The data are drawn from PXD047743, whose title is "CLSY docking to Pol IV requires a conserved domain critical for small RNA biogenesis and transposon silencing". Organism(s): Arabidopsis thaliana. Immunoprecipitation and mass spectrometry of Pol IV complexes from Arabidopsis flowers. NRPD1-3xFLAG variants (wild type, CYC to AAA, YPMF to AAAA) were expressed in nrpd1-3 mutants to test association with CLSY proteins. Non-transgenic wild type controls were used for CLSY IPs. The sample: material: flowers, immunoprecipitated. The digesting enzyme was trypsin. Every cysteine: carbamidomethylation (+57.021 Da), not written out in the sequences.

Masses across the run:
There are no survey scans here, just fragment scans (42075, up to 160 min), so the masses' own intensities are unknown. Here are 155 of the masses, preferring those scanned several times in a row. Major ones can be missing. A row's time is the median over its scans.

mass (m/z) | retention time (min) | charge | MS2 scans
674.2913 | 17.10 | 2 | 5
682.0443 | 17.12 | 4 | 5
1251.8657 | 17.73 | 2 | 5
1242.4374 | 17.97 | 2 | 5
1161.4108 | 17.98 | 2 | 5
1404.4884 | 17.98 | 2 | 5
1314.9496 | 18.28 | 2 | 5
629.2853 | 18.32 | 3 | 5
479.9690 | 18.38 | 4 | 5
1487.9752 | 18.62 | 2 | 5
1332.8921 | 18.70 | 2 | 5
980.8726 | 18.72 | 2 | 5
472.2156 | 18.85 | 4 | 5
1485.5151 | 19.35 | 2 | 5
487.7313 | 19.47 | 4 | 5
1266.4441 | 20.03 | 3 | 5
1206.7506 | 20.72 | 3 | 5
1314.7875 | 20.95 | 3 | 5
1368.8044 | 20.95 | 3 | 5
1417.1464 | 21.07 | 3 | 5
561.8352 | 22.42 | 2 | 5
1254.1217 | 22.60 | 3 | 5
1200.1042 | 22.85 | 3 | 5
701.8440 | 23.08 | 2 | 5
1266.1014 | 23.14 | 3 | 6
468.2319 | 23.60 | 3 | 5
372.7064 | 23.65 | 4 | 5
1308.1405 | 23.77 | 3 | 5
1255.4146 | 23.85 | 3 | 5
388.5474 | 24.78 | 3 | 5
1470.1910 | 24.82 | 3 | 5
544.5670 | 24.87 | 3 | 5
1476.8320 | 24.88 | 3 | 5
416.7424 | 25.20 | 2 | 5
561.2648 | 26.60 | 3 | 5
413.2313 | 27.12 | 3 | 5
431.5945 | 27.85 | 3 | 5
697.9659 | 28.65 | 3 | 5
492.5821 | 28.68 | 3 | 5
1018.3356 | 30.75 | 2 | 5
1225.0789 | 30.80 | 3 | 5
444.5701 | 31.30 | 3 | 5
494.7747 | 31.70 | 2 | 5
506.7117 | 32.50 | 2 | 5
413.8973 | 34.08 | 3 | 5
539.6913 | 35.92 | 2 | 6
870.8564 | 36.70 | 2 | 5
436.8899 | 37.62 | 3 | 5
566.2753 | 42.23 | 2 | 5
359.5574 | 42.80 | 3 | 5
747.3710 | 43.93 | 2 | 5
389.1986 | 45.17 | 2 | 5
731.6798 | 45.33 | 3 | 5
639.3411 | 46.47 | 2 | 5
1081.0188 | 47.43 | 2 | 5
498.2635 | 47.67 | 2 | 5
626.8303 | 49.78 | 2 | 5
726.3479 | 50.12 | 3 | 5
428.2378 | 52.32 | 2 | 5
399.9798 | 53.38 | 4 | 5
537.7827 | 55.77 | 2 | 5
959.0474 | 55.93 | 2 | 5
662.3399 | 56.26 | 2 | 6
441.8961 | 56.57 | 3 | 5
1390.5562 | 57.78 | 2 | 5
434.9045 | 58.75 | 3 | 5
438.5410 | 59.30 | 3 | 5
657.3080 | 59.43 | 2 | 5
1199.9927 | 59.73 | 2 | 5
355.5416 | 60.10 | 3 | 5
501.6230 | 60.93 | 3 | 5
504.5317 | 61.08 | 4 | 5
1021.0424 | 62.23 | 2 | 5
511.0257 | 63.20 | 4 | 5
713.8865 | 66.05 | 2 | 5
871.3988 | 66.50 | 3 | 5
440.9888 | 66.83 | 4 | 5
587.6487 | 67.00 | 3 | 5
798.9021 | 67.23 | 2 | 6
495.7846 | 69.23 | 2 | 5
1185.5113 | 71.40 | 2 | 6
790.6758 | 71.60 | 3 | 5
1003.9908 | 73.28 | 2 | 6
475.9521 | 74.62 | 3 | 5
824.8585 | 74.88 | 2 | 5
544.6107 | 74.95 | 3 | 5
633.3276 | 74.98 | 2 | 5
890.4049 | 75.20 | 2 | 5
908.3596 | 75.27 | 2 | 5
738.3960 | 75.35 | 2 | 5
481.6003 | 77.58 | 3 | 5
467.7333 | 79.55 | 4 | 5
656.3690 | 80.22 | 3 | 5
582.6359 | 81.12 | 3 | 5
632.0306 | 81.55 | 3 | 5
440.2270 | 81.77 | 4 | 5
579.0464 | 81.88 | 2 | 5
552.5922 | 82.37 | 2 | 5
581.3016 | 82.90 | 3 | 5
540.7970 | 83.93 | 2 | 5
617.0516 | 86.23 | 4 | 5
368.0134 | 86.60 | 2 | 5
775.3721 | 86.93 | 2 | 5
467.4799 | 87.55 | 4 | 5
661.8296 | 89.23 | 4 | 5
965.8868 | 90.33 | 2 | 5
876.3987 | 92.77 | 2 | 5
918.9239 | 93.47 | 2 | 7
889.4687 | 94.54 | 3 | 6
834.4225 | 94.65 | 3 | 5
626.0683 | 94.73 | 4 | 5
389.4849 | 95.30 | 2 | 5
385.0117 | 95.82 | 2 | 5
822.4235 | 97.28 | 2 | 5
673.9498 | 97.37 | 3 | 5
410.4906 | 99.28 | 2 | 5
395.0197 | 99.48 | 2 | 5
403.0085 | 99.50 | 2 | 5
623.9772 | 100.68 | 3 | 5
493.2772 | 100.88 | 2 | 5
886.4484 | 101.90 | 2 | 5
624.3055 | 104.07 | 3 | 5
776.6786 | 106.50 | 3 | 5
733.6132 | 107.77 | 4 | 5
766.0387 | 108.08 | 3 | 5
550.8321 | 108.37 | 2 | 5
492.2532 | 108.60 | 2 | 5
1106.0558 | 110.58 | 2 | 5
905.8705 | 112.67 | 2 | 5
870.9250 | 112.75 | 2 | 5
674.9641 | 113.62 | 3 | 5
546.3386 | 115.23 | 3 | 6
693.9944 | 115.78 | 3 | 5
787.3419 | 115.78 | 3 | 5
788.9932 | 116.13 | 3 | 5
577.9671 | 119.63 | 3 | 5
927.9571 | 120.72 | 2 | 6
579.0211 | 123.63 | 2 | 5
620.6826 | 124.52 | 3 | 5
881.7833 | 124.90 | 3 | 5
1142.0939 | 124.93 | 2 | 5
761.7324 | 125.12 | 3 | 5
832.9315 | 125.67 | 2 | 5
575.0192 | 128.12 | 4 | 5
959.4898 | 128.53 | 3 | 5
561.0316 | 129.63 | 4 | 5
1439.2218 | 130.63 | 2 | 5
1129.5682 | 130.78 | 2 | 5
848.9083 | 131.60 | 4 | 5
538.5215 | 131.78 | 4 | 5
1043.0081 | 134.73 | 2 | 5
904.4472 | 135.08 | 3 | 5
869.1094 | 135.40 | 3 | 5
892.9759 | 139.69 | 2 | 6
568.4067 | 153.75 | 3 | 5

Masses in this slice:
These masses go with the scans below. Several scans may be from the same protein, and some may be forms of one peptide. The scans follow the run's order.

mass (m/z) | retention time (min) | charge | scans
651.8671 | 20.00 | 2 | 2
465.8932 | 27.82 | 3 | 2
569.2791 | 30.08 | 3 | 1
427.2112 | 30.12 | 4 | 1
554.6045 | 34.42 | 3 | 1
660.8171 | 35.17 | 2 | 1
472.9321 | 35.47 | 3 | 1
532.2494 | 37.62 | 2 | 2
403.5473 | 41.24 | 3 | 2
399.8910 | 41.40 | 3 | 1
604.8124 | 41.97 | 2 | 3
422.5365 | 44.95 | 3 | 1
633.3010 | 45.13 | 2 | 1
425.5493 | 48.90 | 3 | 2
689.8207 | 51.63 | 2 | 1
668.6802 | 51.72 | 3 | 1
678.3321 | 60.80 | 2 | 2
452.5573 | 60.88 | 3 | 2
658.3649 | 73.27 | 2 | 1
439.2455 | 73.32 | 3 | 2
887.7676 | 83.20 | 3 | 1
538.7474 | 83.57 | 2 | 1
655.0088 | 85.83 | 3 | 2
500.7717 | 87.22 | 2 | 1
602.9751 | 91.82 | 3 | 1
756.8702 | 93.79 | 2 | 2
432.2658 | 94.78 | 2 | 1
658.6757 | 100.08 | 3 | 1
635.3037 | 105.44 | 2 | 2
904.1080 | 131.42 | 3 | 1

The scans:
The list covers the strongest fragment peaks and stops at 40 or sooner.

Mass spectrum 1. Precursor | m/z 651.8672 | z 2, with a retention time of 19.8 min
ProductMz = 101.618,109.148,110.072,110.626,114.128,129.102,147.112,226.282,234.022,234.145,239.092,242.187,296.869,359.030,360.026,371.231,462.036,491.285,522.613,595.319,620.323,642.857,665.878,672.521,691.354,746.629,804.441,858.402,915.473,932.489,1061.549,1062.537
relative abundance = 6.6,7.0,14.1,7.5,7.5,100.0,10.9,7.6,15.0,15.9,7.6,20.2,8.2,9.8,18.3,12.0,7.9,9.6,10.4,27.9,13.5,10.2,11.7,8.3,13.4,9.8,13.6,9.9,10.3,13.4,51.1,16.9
Peaks accounted for: 129.10: y1-H2O, 147.11: y1, 234.15: y2, 242.19: b2, 371.23: b3, 491.29: y4, 595.32: y10^2+, 620.32: y5, 642.86: precursor-H2O^2+, 691.35: y6, 804.44: y7, 915.47: y8-NH3, 932.49: y8, 1061.55: y9
Peptide call: LKEQLAEKESK [confident, 99%]
Source protein: COP1-interactive protein 1 (CIP1, F4JZY1)

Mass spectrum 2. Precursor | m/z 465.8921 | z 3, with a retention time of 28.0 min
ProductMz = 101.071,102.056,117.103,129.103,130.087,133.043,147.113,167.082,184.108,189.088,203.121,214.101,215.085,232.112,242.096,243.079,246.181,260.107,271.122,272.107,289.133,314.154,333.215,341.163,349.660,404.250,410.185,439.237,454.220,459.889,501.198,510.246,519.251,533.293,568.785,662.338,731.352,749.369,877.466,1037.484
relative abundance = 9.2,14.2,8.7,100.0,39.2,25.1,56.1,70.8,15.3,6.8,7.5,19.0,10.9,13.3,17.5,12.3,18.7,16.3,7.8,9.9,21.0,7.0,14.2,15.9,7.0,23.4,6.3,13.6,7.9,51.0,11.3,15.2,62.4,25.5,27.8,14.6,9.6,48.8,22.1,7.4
Peaks accounted for: 101.07: a1, 102.06: imm(E), 129.10: y1-H2O, 130.09: y1-NH3, 133.04: imm(C(cam)), 147.11: y1, 232.11: a2, 242.10: b2-H2O, 243.08: b2-NH3, 246.18: y2, 260.11: b2, 289.13: int(CK), 333.22: y3, 341.16: b3-H2O, 404.25: y4, 439.24: y8^2+, 459.89: precursor-H2O^3+, 501.20: b4-H2O, 510.25: y9-H2O^2+, 519.25: y9^2+, 533.29: y5, 568.79: y10^2+, 662.34: y6, 731.35: y7-H2O, 749.37: y7, 877.47: y8, 1037.48: y9
Peptide call: QMVCKSEEASVK [confident, 99%]
Source protein: COP1-interactive protein 1 (CIP1, F4JZY1)

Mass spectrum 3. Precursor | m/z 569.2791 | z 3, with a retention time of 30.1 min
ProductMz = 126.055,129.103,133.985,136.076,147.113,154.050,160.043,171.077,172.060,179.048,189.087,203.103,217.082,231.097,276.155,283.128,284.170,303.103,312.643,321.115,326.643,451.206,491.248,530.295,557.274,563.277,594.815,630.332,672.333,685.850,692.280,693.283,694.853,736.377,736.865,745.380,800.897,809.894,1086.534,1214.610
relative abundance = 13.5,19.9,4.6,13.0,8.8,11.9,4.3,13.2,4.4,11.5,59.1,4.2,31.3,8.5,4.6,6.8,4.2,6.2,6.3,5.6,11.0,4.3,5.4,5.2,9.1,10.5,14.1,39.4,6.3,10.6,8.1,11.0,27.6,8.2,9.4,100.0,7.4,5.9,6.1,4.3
Peaks accounted for: 129.10: y1-H2O, 147.11: y1, 189.09: a2, 203.10: int(ET-CO), 217.08: b2, 231.10: int(ET), 276.16: y2, 530.30: y8^2+, 563.28: precursor-H2O^3+, 594.82: y9^2+, 630.33: y10^2+, 685.85: y11-H2O^2+, 694.85: y11^2+, 736.38: y12-H2O^2+, 736.87: y12-NH3^2+, 745.38: y12^2+, 800.90: y13-H2O^2+, 809.89: y13^2+
Peptide call: SETEAELEREKQEK [confident, 99%]
Source protein: COP1-interactive protein 1 (CIP1, F4JZY1)

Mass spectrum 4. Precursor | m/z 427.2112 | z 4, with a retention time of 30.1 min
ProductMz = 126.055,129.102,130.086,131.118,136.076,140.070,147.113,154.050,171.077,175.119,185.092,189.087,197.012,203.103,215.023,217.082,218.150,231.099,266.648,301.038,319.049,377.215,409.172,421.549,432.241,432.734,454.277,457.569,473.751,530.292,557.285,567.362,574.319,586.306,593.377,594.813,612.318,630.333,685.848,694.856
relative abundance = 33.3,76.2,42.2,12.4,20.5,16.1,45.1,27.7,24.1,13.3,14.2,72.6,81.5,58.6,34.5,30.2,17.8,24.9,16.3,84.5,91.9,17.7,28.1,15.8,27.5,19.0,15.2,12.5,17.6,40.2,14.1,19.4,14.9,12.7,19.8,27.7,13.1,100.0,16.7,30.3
Same neutral mass as scan 3, in a different charge state and at about the same time. Recurring here: scan 3's b2, y1, y8^2+, y9^2+, y10^2+ and y11^2+.
Peaks accounted for: 129.10: y1-H2O, 130.09: y1-NH3, 147.11: y1, 189.09: a2, 217.08: b2, 473.75: y7^2+, 530.29: y8^2+, 586.31: y9-NH3^2+, 594.81: y9^2+, 630.33: y10^2+, 685.85: y11-H2O^2+, 694.86: y11^2+
Peptide call: SETEAELEREKQEK [confident, 99%]
Source protein: COP1-interactive protein 1 (CIP1, F4JZY1)

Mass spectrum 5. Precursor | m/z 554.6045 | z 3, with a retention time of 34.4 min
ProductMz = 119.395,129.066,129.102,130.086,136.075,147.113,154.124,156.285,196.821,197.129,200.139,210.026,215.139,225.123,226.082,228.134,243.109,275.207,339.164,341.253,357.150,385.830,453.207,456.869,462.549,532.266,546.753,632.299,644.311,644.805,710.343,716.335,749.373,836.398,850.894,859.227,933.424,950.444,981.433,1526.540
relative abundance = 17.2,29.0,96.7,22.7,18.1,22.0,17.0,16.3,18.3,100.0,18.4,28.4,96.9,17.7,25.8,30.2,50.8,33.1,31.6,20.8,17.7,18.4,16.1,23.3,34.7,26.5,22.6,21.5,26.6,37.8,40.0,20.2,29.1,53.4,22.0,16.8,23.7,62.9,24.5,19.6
Peaks accounted for: 129.10: y1-H2O, 130.09: y1-NH3, 147.11: y1, 200.14: int(LN-CO), 215.14: a2, 225.12: b2-H2O, 228.13: int(LN), 243.11: int(NQ), 275.21: y2, 339.16: b3-H2O, 357.15: int(NQN), 532.27: y9^2+, 644.31: y11-H2O^2+, 644.81: y11-NH3^2+, 710.34: y12^2+, 749.37: y6, 836.40: y7, 933.42: y8-NH3, 950.44: y8
Peptide call: ELNQNLNSSEEEKK [confident, 99%]
Source protein: COP1-interactive protein 1 (CIP1, F4JZY1)

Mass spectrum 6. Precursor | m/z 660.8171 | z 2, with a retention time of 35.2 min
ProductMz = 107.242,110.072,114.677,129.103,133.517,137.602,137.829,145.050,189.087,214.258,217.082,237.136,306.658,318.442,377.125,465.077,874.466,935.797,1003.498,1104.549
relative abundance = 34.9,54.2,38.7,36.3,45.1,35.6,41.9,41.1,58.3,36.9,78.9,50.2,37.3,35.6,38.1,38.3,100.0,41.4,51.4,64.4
Peaks accounted for: 129.10: y1-H2O, 189.09: a2, 217.08: b2, 874.47: y7, 1003.50: y8, 1104.55: y9
Peptide call: SETEAELEREK [fairly confident, 90%]
Source protein: COP1-interactive protein 1 (CIP1, F4JZY1)

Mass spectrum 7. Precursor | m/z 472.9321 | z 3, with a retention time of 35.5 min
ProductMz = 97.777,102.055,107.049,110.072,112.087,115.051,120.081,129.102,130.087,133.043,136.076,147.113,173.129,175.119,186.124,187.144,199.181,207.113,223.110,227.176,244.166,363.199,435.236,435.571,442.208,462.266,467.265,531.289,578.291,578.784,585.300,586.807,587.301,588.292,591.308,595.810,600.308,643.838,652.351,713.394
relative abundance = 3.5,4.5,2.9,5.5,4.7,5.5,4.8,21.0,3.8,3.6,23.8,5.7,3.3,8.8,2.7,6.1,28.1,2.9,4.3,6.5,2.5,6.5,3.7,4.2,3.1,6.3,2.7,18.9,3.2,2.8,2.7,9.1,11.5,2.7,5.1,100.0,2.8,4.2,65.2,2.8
Peaks accounted for: 102.06: imm(E), 112.09: imm(R-NH3), 175.12: y1, 186.12: int(GK), 199.18: a2, 227.18: b2, 363.20: y3, 435.24: y11^3+, 435.57: y11^3+ isotope, 462.27: y4, 531.29: y9^2+, 586.81: y10-H2O^2+, 587.30: y10-NH3^2+, 591.31: y5, 595.81: y10^2+, 643.84: y11-NH3^2+, 652.35: y11^2+
Peptide call: LLEERGKEVTSR [confident, 99%]
Source protein: COP1-interactive protein 1 (CIP1, F4JZY1)

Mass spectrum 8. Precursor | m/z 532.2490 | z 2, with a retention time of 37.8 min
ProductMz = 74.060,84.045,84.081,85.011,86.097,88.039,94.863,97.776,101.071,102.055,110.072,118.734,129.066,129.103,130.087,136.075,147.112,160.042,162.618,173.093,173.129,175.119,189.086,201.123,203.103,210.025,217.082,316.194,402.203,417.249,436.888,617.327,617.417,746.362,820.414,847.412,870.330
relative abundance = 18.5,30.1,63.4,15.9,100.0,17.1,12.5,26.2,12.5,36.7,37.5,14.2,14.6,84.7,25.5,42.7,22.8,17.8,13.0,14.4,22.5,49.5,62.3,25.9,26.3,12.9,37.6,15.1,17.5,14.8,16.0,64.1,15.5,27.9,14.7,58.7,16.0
Compared with scan 6, the neutral mass is about 257.14 Da lighter. The peaks in common include scan 6's b2. Moved by the same mass: that scan's y7 to 617.33 (y5 here), y8 to 746.36 (y6 here), y9 to 847.41 (y7 here).
Peaks accounted for: 74.06: imm(T), 84.05: imm(E-H2O), 86.10: imm(L/I), 102.06: imm(E), 175.12: y1, 189.09: a2, 217.08: b2, 417.25: y3, 617.33: y5, 746.36: y6, 847.41: y7
Peptide call: SETEAELER [confident, 99%]
Source protein: COP1-interactive protein 1 (CIP1, F4JZY1)

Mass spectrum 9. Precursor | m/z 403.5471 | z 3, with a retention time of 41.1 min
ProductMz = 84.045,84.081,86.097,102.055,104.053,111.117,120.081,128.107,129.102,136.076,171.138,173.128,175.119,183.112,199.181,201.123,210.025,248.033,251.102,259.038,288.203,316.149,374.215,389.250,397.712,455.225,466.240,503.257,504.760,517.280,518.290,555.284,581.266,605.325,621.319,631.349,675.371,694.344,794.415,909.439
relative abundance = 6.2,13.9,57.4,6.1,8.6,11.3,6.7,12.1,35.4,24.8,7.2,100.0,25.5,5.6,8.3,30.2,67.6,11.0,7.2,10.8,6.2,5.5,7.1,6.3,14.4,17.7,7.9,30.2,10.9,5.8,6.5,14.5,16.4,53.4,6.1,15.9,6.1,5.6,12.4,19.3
Peaks accounted for: 84.05: imm(E-H2O), 84.08: imm(K-NH3), 102.06: imm(E), 136.08: imm(Y), 173.13: a2, 175.12: y1, 183.11: b2-H2O, 201.12: b2, 316.15: int(TVD), 374.22: y3, 397.71: y6^2+, 455.23: y7^2+, 503.26: y4, 504.76: y8^2+, 555.28: y9^2+, 631.35: y5, 794.42: y6, 909.44: y7
Peptide call: VTVDYKEAQR [confident, 99%]
Source protein: COP1-interactive protein 1 (CIP1, F4JZY1)

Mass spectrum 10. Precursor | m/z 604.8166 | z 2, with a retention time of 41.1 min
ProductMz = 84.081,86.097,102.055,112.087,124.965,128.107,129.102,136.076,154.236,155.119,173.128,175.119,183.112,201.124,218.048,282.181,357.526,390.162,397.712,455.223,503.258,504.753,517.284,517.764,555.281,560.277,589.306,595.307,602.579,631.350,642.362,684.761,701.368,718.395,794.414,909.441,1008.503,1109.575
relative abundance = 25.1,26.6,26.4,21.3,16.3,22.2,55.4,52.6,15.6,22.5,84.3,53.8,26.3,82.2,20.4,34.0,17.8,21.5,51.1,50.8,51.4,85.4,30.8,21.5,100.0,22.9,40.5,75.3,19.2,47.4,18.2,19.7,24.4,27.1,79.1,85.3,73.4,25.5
The same neutral mass as scan 9, at another charge and at about the same time. Recurring here: that scan's y4, y5, y6, y6^2+, y7, y7^2+, y8^2+ and y9^2+.
Peaks accounted for: 84.08: imm(K-NH3), 102.06: imm(E), 112.09: imm(R-NH3), 136.08: imm(Y), 173.13: a2, 175.12: y1, 183.11: b2-H2O, 201.12: b2, 282.18: b3-H2O, 397.71: y6^2+, 455.22: y7^2+, 503.26: y4, 504.75: y8^2+, 517.76: b9^2+, 555.28: y9^2+, 560.28: b5-H2O, 631.35: y5, 794.41: y6, 909.44: y7, 1008.50: y8, 1109.58: y9
Peptide call: VTVDYKEAQR [confident, 99%]
Source protein: COP1-interactive protein 1 (CIP1, F4JZY1)

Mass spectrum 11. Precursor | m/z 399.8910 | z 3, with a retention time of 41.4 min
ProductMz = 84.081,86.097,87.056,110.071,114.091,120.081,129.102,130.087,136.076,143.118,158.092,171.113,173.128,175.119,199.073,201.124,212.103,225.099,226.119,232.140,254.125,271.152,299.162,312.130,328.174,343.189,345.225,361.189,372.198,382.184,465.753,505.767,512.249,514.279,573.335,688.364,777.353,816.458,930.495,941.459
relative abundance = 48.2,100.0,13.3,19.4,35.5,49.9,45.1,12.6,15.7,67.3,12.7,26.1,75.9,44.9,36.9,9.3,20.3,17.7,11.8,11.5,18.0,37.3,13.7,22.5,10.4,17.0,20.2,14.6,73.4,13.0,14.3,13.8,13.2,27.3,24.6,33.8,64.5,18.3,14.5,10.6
Peaks accounted for: 84.08: imm(K-NH3), 86.10: imm(L/I), 87.06: imm(N), 143.12: a2, 158.09: y1-NH3, 171.11: b2, 175.12: y1, 232.14: y2, 343.19: y9^3+, 345.23: y3, 465.75: y8^2+, 505.77: y9-NH3^2+, 514.28: y9^2+, 573.34: y5, 688.36: y6, 816.46: y7, 930.50: y8
Peptide call: VAPNKDEVLGR [confident, 99%]
Source protein: FT-interacting protein 3 (FTIP3, Q9M2R0) (or a close relative)

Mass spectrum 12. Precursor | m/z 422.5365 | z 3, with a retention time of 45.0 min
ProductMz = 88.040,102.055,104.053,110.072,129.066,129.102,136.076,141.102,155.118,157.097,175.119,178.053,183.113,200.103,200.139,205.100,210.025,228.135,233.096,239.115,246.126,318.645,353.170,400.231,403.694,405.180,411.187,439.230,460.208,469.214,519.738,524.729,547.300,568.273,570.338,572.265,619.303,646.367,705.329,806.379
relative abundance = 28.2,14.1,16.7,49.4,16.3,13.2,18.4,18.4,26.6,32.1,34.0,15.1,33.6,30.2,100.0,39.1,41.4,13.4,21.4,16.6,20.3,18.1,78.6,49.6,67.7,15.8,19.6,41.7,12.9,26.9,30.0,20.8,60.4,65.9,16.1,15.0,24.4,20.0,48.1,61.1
Peaks accounted for: 102.06: imm(E), 104.05: imm(M), 110.07: imm(H), 136.08: imm(Y), 175.12: y1, 200.14: a2, 205.10: int(TM-CO), 228.14: b2, 233.10: int(TM), 239.12: int(TH), 353.17: y5^2+, 403.69: y6^2+, 405.18: b7-H2O^2+, 439.23: y3, 460.21: y7-H2O^2+, 469.21: y7^2+, 519.74: y8^2+, 568.27: y4, 705.33: y5, 806.38: y6
Peptide call: NLTMTHETYR [confident, 99%]
Source protein: COP1-interactive protein 1 (CIP1, F4JZY1)
Probable co-eluting peptide: AGAVFPQR/2 at m/z 423.23, with 129.07: b2, 200.10: b3, 400.23: y3, 547.30: y4, 646.37: y5

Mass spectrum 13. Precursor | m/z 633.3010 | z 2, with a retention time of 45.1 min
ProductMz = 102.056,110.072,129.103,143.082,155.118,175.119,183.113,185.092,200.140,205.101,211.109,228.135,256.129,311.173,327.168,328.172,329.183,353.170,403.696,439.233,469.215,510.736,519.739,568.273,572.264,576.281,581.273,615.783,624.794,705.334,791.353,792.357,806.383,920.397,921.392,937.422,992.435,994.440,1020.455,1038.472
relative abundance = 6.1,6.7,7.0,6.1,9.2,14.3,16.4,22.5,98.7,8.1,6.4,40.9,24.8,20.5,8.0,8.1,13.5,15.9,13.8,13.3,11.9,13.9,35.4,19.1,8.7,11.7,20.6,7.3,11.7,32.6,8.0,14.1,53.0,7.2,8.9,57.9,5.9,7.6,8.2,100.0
The same neutral mass as scan 12, at another charge and at about the same time. The peaks in common include that scan's y3, y4, y5, y5^2+, y6, y6^2+, y7^2+ and y8^2+.
Peaks accounted for: 102.06: imm(E), 110.07: imm(H), 175.12: y1, 200.14: a2, 211.11: b2-NH3, 228.14: b2, 311.17: b3-H2O, 329.18: b3, 353.17: y5^2+, 403.70: y6^2+, 439.23: y3, 469.22: y7^2+, 510.74: y8-H2O^2+, 519.74: y8^2+, 568.27: y4, 576.28: y9^2+, 624.79: precursor-NH3^2+, 705.33: y5, 806.38: y6, 920.40: y7-NH3, 937.42: y7, 1020.46: y8-H2O, 1038.47: y8
Peptide call: NLTMTHETYR [confident, 99%]
Source protein: COP1-interactive protein 1 (CIP1, F4JZY1)

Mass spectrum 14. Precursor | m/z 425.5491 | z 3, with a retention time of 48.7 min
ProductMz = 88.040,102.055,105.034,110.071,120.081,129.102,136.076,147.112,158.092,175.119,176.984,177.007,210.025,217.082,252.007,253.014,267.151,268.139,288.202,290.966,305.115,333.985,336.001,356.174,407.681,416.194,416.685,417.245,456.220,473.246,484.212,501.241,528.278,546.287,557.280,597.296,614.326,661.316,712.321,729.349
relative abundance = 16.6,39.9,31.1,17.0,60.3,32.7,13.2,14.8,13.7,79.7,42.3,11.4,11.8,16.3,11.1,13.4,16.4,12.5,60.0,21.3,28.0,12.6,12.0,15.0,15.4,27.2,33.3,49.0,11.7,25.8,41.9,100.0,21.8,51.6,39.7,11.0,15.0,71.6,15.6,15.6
Peaks accounted for: 88.04: imm(D), 102.06: imm(E), 158.09: y1-NH3, 175.12: y1, 217.08: int(SE), 268.14: b2-NH3, 288.20: y2, 356.17: b6-H2O^2+, 417.25: y3, 473.25: a4, 484.21: b4-NH3, 501.24: b4, 528.28: y4-H2O, 546.29: y4, 597.30: b5-NH3, 614.33: b5, 661.32: y5, 712.32: b6-NH3, 729.35: b6
Peptide call: QRSELDEELR [confident, 99%]
Source protein: COP1-interactive protein 1 (CIP1, F4JZY1)

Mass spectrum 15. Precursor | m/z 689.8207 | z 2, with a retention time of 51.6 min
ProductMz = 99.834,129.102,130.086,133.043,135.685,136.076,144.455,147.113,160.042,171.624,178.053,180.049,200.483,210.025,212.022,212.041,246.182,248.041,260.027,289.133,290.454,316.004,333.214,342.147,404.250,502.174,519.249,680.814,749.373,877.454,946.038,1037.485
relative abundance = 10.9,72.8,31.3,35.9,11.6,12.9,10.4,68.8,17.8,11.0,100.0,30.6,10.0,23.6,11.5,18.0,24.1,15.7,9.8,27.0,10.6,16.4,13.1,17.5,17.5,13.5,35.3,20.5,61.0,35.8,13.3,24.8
Relative to scan 2, the neutral mass is about 17.03 Da lighter. Shared peaks include scan 2's y1, y2, y3, y4, y7, y8, y9 and y9^2+.
Peaks accounted for: 129.10: y1-H2O, 130.09: y1-NH3, 133.04: imm(C(cam)), 147.11: y1, 246.18: y2, 289.13: int(CK), 333.21: y3, 342.15: b3, 404.25: y4, 502.17: b4, 519.25: y9^2+, 680.81: precursor-H2O^2+, 749.37: y7, 877.45: y8, 1037.49: y9
Peptide call: [-17.0265]-QMVCKSEEASVK [confident, 99%]
Source protein: COP1-interactive protein 1 (CIP1, F4JZY1)

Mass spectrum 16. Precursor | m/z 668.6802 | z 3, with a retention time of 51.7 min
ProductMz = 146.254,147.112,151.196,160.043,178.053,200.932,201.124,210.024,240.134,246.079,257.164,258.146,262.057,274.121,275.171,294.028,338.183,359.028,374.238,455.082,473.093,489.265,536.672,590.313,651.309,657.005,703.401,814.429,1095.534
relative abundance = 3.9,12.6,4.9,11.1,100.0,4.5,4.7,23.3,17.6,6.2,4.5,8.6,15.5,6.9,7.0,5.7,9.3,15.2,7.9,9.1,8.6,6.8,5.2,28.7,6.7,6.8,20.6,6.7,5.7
Peaks accounted for: 147.11: y1, 240.13: b2-H2O, 258.15: b2, 275.17: y2, 374.24: y3, 489.27: y4, 590.31: y5, 703.40: y6, 814.43: y7-NH3
Peptide call: EKQEKSELSNQITDVQK [fairly confident, 90%]
Source protein: COP1-interactive protein 1 (CIP1, F4JZY1)

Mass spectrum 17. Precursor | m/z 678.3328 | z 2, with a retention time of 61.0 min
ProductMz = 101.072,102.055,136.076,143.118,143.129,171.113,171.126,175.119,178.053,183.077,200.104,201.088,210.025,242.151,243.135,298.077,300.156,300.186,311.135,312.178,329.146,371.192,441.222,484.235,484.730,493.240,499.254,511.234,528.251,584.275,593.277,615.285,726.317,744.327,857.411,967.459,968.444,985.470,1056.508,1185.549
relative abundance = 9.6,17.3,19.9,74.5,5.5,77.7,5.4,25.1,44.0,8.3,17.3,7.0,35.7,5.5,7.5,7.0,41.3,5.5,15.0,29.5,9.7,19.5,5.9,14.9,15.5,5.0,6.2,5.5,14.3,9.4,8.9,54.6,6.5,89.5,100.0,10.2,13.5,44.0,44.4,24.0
Peaks accounted for: 101.07: imm(Q), 102.06: imm(E), 143.12: a2, 171.11: b2, 175.12: y1, 183.08: int(EA-H2O), 200.10: int(AQ), 201.09: int(EA), 242.15: int(QL), 243.14: int(LE), 300.16: b3, 311.14: int(EAQ-H2O), 312.18: y2, 329.15: int(EAQ), 371.19: b4, 441.22: y3, 484.24: y8-H2O^2+, 484.73: y8-NH3^2+, 493.24: y8^2+, 499.25: b5, 528.25: y4, 584.28: y10-H2O^2+, 593.28: y10^2+, 615.29: y5, 726.32: y6-H2O, 744.33: y6, 857.41: y7, 967.46: y8-H2O, 968.44: y8-NH3, 985.47: y8, 1056.51: y9, 1185.55: y10
Peptide call: GLEAQLESSEHR [confident, 99%]
Source protein: COP1-interactive protein 1 (CIP1, F4JZY1)

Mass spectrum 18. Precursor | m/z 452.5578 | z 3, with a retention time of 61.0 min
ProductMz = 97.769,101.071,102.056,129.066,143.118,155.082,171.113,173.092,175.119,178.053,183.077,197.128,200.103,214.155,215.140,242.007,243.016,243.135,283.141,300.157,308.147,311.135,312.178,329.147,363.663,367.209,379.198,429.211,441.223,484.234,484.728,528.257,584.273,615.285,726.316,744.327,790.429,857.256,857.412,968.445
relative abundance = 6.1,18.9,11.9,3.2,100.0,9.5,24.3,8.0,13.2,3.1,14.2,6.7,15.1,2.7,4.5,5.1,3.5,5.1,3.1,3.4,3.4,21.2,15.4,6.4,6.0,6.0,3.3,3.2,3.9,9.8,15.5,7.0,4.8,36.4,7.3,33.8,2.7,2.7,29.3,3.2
Same neutral mass as scan 17, in a different charge state and at about the same time. Recurring here: scan 17's b3, y1, y2, y3, y4, y5, y6 and y7.
Peaks accounted for: 101.07: imm(Q), 102.06: imm(E), 143.12: a2, 171.11: b2, 175.12: y1, 200.10: int(AQ), 215.14: int(LE-CO), 243.14: int(LE), 300.16: b3, 308.15: y5^2+, 311.14: int(EAQ-H2O), 312.18: y2, 329.15: int(EAQ), 363.66: y6-H2O^2+, 429.21: y7^2+, 441.22: y3, 484.23: y8-H2O^2+, 484.73: y8-NH3^2+, 528.26: y4, 584.27: y10-H2O^2+, 615.29: y5, 726.32: y6-H2O, 744.33: y6, 857.41: y7, 968.45: y8-NH3
Peptide call: GLEAQLESSEHR [confident, 99%]
Source protein: COP1-interactive protein 1 (CIP1, F4JZY1)

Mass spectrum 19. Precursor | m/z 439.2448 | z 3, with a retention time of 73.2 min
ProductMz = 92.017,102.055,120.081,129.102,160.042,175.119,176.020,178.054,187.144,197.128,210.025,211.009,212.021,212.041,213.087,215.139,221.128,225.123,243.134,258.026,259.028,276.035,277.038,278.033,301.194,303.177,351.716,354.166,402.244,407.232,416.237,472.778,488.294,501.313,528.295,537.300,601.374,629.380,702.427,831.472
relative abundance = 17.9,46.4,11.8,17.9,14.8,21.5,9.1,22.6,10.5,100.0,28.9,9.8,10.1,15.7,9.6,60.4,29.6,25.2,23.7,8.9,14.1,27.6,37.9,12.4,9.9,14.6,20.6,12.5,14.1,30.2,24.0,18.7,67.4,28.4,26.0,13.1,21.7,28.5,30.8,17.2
Peaks accounted for: 102.06: a1, 175.12: y1, 215.14: a2, 225.12: b2-H2O, 243.13: b2, 301.19: y5^2+, 303.18: y2, 351.72: y6^2+, 354.17: b3-H2O, 407.23: y7-H2O^2+, 416.24: y7^2+, 472.78: y8^2+, 488.29: y4, 528.30: y9-H2O^2+, 537.30: y9^2+, 601.37: y5, 702.43: y6, 831.47: y7
Peptide call: ELELETLGKQR [confident, 99%]
Source protein: COP1-interactive protein 1 (CIP1, F4JZY1)

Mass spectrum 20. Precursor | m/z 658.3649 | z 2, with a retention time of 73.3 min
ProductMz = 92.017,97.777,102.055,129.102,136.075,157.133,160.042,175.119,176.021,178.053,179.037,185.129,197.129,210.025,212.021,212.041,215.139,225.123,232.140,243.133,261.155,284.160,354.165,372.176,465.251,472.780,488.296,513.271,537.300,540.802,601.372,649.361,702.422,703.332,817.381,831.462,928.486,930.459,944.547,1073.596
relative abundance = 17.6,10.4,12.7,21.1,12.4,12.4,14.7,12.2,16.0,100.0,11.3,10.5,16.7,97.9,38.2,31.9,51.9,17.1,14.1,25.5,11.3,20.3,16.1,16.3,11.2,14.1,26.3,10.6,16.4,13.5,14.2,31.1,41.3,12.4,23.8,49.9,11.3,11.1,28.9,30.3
The same neutral mass as scan 19, at another charge and at about the same time. The peaks in common include that scan's b2, y1, y4, y5, y6, y7, y8^2+ and y9^2+.
Peaks accounted for: 102.06: a1, 175.12: y1, 215.14: a2, 225.12: b2-H2O, 243.13: b2, 354.17: b3-H2O, 372.18: b3, 472.78: y8^2+, 488.30: y4, 537.30: y9^2+, 601.37: y5, 649.36: precursor-H2O^2+, 702.42: y6, 831.46: y7, 944.55: y8, 1073.60: y9
Peptide call: ELELETLGKQR [confident, 99%]
Source protein: COP1-interactive protein 1 (CIP1, F4JZY1)

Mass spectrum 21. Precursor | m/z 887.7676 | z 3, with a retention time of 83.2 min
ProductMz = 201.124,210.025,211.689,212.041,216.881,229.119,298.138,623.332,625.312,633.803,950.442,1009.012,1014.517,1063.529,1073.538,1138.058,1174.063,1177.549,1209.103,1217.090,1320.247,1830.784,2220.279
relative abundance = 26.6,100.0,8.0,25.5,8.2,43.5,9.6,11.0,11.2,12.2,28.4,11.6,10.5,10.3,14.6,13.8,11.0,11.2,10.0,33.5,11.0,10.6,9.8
Peaks accounted for: 201.12: a2, 229.12: b2, 298.14: b3-H2O, 950.44: y8, 1009.01: y17^2+, 1063.53: y9, 1073.54: y18^2+, 1138.06: y19^2+, 1217.09: y21^2+
Peptide call: VESAEEQVKELNQNLNSSEEEKK [fairly confident, 90%]
Source protein: COP1-interactive protein 1 (CIP1, F4JZY1)

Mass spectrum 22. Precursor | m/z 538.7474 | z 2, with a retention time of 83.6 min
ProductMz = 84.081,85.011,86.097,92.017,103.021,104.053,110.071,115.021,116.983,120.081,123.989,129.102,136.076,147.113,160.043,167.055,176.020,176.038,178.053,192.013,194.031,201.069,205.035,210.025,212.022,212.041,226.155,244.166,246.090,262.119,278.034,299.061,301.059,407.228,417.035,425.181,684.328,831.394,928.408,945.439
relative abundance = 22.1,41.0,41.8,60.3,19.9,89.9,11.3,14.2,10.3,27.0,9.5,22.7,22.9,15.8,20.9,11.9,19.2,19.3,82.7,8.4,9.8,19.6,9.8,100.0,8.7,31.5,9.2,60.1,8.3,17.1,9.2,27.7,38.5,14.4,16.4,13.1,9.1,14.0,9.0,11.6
Peaks accounted for: 84.08: imm(K-NH3), 104.05: imm(M), 120.08: imm(F), 129.10: y1-H2O, 136.08: imm(Y), 147.11: y1, 226.16: y2-H2O, 244.17: y2, 246.09: b2, 407.23: y3, 425.18: int(FNY), 684.33: y5, 831.39: y6, 928.41: y7-NH3, 945.44: y7
Peptide call: MNFNYYPK [confident, 99%]
Source protein: hypothetical protein (At5g12270, A0A178UBW5)

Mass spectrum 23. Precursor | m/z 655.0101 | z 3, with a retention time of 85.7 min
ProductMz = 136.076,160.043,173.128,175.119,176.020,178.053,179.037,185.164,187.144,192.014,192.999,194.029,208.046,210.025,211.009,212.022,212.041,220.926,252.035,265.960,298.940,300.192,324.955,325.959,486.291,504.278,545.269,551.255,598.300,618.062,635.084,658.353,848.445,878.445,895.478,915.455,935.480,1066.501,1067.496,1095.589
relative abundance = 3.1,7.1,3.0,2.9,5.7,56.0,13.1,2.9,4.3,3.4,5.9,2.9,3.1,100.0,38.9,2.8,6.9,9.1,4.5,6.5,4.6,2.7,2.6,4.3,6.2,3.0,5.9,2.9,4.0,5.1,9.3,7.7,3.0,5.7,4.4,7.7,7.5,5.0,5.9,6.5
Peaks accounted for: 545.27: b5, 658.35: b6, 848.45: y7, 915.46: b8, 935.48: y8
Peptide call: RAESTIQELSSESERLK [fairly confident, 90%]
Source protein: COP1-interactive protein 1 (CIP1, F4JZY1)

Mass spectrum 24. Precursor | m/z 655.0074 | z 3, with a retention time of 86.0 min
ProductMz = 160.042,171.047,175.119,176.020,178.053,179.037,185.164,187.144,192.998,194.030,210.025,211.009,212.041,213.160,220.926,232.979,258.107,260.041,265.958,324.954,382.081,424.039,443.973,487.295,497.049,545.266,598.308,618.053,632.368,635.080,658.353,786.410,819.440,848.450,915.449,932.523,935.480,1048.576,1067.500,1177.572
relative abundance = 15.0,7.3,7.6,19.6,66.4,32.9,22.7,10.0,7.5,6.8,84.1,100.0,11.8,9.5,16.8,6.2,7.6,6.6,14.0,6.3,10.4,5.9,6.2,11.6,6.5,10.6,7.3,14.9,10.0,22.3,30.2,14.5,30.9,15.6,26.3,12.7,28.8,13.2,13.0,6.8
The same precursor as scan 23 and at about the same time. The peaks in common include that scan's b5, b6, b8, y7 and y8.
Peaks accounted for: 545.27: b5, 632.37: y5, 658.35: b6, 786.41: b7, 848.45: y7, 915.45: b8, 935.48: y8, 1048.58: y9
Peptide call: RAESTIQELSSESERLK [fairly confident, 90%]
Source protein: COP1-interactive protein 1 (CIP1, F4JZY1)

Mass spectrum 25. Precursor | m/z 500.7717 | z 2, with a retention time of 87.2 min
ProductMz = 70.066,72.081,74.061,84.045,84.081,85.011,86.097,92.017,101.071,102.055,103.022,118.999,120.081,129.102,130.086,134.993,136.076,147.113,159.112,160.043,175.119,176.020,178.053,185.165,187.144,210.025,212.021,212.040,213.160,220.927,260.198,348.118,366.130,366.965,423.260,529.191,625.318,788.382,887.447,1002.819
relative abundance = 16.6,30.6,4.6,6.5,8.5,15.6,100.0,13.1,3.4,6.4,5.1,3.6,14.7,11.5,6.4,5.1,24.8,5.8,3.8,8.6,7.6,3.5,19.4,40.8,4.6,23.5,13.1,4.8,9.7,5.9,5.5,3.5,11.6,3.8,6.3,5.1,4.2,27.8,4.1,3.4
Peaks accounted for: 72.08: imm(V), 84.08: imm(K-NH3), 86.10: imm(L/I), 129.10: y1-H2O, 130.09: y1-NH3, 136.08: imm(Y), 147.11: y1, 185.17: a2, 213.16: b2, 260.20: y2, 348.12: int(YSD-H2O), 366.13: int(YSD), 423.26: y3, 529.19: int(YSDY), 625.32: y5, 788.38: y6, 887.45: y7
Peptide call: IVYSDYLK [confident, 99%]
Source protein: hypothetical protein (At5g12270, A0A178UBW5)

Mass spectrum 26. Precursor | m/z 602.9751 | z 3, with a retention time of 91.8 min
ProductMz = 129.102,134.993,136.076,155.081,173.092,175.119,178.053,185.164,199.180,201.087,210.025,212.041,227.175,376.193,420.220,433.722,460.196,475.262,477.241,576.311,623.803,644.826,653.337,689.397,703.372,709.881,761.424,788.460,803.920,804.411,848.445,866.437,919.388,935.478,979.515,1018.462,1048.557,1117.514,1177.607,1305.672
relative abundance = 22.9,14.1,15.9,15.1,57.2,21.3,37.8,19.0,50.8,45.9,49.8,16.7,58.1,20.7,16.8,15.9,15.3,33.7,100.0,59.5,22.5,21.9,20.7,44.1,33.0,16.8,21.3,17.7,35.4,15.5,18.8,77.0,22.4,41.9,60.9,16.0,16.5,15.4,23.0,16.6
Compared with scan 24, this peptide measures about 156.10 Da lighter. Recurring here: that scan's y7, y8 and y9.
Peaks accounted for: 129.10: y1-H2O, 173.09: a2, 201.09: b2, 644.83: y11-NH3^2+, 653.34: y11^2+, 709.88: y12^2+, 761.42: y6, 803.92: y14^2+, 848.45: y7, 935.48: y8, 1048.56: y9, 1177.61: y10, 1305.67: y11
Peptide call: AESTIQELSSESERLK [confident, 99%]
Source protein: COP1-interactive protein 1 (CIP1, F4JZY1)
Probable co-eluting peptide: MDKNSIDDVVLVGGSTR/3 at m/z 602.64, with 175.12: y1, 420.22: y4, 477.24: y5, 576.31: y6, 689.40: y7, 788.46: y8, 919.39: b8, 1117.51: b10

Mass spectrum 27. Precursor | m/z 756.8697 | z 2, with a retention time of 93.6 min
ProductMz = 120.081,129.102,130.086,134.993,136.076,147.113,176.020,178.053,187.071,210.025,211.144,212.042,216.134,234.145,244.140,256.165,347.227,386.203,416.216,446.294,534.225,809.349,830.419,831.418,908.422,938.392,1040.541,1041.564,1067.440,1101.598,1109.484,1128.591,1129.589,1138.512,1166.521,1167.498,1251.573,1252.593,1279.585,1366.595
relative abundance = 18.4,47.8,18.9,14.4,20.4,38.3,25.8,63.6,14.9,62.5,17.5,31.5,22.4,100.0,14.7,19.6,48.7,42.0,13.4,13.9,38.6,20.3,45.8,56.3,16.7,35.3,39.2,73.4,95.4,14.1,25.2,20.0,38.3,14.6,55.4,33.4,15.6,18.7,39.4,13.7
Peaks accounted for: 129.10: y1-H2O, 130.09: y1-NH3, 136.08: imm(Y), 147.11: y1, 216.13: y2-H2O, 234.15: y2, 244.14: b2, 347.23: y3, 446.29: y4, 534.23: b8^2+, 809.35: b6, 938.39: b7, 1067.44: b8, 1138.51: a9, 1166.52: b9, 1251.57: y10-H2O, 1252.59: y10-NH3, 1279.59: b10
Peptide call: SRCEYLEEVLSK [confident, 99%]
Source protein: COP1-interactive protein 1 (CIP1, F4JZY1)

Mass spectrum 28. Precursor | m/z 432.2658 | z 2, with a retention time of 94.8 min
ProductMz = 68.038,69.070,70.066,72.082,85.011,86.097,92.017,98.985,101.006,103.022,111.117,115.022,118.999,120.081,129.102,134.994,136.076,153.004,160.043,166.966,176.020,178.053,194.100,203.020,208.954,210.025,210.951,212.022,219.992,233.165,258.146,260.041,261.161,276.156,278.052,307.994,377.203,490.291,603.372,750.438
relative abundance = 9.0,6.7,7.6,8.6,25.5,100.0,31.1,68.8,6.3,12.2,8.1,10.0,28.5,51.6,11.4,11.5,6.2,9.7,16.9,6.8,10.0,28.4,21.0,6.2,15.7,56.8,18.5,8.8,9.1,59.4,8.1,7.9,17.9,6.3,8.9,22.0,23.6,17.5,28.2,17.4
Peaks accounted for: 86.10: imm(L/I), 120.08: imm(F), 129.10: y1-H2O, 233.17: a2, 258.15: y2-H2O, 261.16: b2, 276.16: y2, 377.20: y3, 490.29: y4, 603.37: y5, 750.44: y6
Peptide call: LFLLTEK [confident, 99%]
Source protein: COP1-interactive protein 1 (CIP1, F4JZY1)

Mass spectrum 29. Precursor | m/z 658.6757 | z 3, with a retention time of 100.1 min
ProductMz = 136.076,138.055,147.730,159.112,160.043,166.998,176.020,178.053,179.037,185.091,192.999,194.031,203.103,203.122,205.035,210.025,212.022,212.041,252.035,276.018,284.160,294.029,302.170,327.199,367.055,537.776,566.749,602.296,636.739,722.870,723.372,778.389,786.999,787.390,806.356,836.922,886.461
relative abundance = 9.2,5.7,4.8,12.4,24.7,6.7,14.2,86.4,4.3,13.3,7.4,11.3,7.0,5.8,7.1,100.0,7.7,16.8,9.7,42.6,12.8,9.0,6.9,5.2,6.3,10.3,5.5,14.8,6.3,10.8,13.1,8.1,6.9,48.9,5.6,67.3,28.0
Peaks accounted for: 185.09: b2-H2O, 203.10: b2, 284.16: b3-H2O, 302.17: b3, 537.78: y9^2+, 602.30: y10^2+, 722.87: y12^2+, 723.37: y12^2+ isotope, 778.39: y13-H2O^2+, 787.39: y13^2+, 836.92: y14^2+, 886.46: y15^2+
Peptide call: TTVVEQLEAQNREMVAR [fairly confident, 90%]
Source protein: COP1-interactive protein 1 (CIP1, F4JZY1)

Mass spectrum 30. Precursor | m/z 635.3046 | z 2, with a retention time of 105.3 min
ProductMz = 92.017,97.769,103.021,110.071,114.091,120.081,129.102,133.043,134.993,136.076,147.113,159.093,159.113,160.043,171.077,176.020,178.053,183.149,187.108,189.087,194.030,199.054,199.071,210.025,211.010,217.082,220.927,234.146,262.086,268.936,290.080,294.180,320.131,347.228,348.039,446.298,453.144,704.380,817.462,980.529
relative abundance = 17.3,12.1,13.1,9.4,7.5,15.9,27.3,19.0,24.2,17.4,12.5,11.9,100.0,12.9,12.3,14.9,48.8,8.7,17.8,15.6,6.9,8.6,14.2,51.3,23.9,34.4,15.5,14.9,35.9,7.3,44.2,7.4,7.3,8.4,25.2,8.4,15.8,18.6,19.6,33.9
Against scan 27, the neutral mass is about 243.13 Da lighter. The peaks in common include that scan's y1, y2, y3 and y4.
Peaks accounted for: 129.10: y1-H2O, 133.04: a1, 136.08: imm(Y), 147.11: y1, 234.15: y2, 262.09: a2, 290.08: b2, 347.23: y3, 446.30: y4, 453.14: b3, 704.38: y6, 817.46: y7, 980.53: y8
Peptide call: CEYLEEVLSK [confident, 99%]
Source protein: COP1-interactive protein 1 (CIP1, F4JZY1)

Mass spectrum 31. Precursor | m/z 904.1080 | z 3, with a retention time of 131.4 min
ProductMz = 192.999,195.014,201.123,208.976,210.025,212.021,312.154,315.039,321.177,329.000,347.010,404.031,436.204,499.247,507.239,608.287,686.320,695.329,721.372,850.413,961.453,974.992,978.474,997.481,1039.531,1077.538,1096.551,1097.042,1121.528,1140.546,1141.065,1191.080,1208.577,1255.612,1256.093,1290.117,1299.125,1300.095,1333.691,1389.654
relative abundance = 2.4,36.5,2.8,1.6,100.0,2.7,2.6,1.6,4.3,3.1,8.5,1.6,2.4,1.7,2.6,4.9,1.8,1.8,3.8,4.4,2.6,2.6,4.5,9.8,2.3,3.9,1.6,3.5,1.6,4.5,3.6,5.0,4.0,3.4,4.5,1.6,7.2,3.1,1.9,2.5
Peaks accounted for: 201.12: b2, 312.15: b3-H2O, 321.18: y3, 436.20: y4, 507.24: y5, 608.29: y6, 686.32: b12-H2O^2+, 695.33: b12^2+, 721.37: y7, 850.41: y8, 961.45: y9-NH3, 974.99: y17^2+, 978.47: y9, 1039.53: y18^2+, 1077.54: y10, 1097.04: y19^2+, 1140.55: y20^2+, 1191.08: y21^2+, 1208.58: y11, 1255.61: y22^2+, 1290.12: y23-H2O^2+, 1299.13: y23^2+, 1389.65: b12
Peptide call: ISETSDELERTQIMVQELTADSSK [confident, 99%]
Source protein: COP1-interactive protein 1 (CIP1, F4JZY1)

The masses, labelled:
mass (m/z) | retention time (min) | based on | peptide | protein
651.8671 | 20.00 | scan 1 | LKEQLAEKESK | CIP1
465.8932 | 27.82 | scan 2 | QMVCKSEEASVK | CIP1
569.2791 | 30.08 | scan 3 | SETEAELEREKQEK | CIP1
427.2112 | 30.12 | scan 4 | SETEAELEREKQEK | CIP1
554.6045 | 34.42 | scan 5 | ELNQNLNSSEEEKK | CIP1
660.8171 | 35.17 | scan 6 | SETEAELEREK | CIP1
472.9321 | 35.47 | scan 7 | LLEERGKEVTSR | CIP1
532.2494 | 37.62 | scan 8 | SETEAELER | CIP1
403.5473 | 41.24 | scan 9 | VTVDYKEAQR | CIP1
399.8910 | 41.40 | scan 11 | VAPNKDEVLGR | FTIP3 (or a close relative)
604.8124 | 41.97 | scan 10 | VTVDYKEAQR | CIP1
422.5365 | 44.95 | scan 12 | NLTMTHETYR | CIP1
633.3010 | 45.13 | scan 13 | NLTMTHETYR | CIP1
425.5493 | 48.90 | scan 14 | QRSELDEELR | CIP1
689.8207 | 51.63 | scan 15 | [-17.0265]-QMVCKSEEASVK | CIP1
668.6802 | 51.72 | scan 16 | EKQEKSELSNQITDVQK | CIP1
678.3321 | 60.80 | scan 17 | GLEAQLESSEHR | CIP1
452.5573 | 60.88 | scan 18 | GLEAQLESSEHR | CIP1
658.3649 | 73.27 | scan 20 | ELELETLGKQR | CIP1
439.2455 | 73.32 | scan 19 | ELELETLGKQR | CIP1
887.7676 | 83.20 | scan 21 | VESAEEQVKELNQNLNSSEEEKK | CIP1
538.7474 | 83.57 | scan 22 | MNFNYYPK | hypothetical protein (A0A178UBW5)
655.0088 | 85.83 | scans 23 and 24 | RAESTIQELSSESERLK | CIP1
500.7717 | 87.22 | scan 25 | IVYSDYLK | hypothetical protein (A0A178UBW5)
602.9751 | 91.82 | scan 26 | AESTIQELSSESERLK | CIP1
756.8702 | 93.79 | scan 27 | SRCEYLEEVLSK | CIP1
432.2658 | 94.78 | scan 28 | LFLLTEK | CIP1
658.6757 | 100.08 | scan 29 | TTVVEQLEAQNREMVAR | CIP1
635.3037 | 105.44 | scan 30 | CEYLEEVLSK | CIP1
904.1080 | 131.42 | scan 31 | ISETSDELERTQIMVQELTADSSK | CIP1

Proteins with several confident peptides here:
- Scans 1, 2, 3, 4, 5, 6, 7, 8, 9, 10, 12, 13, 14, 15, 16, 17, 18, 19, 20, 21, 23, 24, 26, 27, 28, 29, 30 and 31: 21 peptides of COP1-interactive protein 1 (CIP1, F4JZY1). These scans cover residues 863-885, 900-916, 946-957, 979-1020, 1060-1076, 1136-1147, 1222-1240, 1282-1307, 1340-1361, 1438-1447 and 1561-1572 of its 1586 residues.
- Scans 22 and 25: 2 peptides of hypothetical protein (At5g12270, A0A178UBW5). These scans cover residues 209-216 and 334-341 of its 360 residues.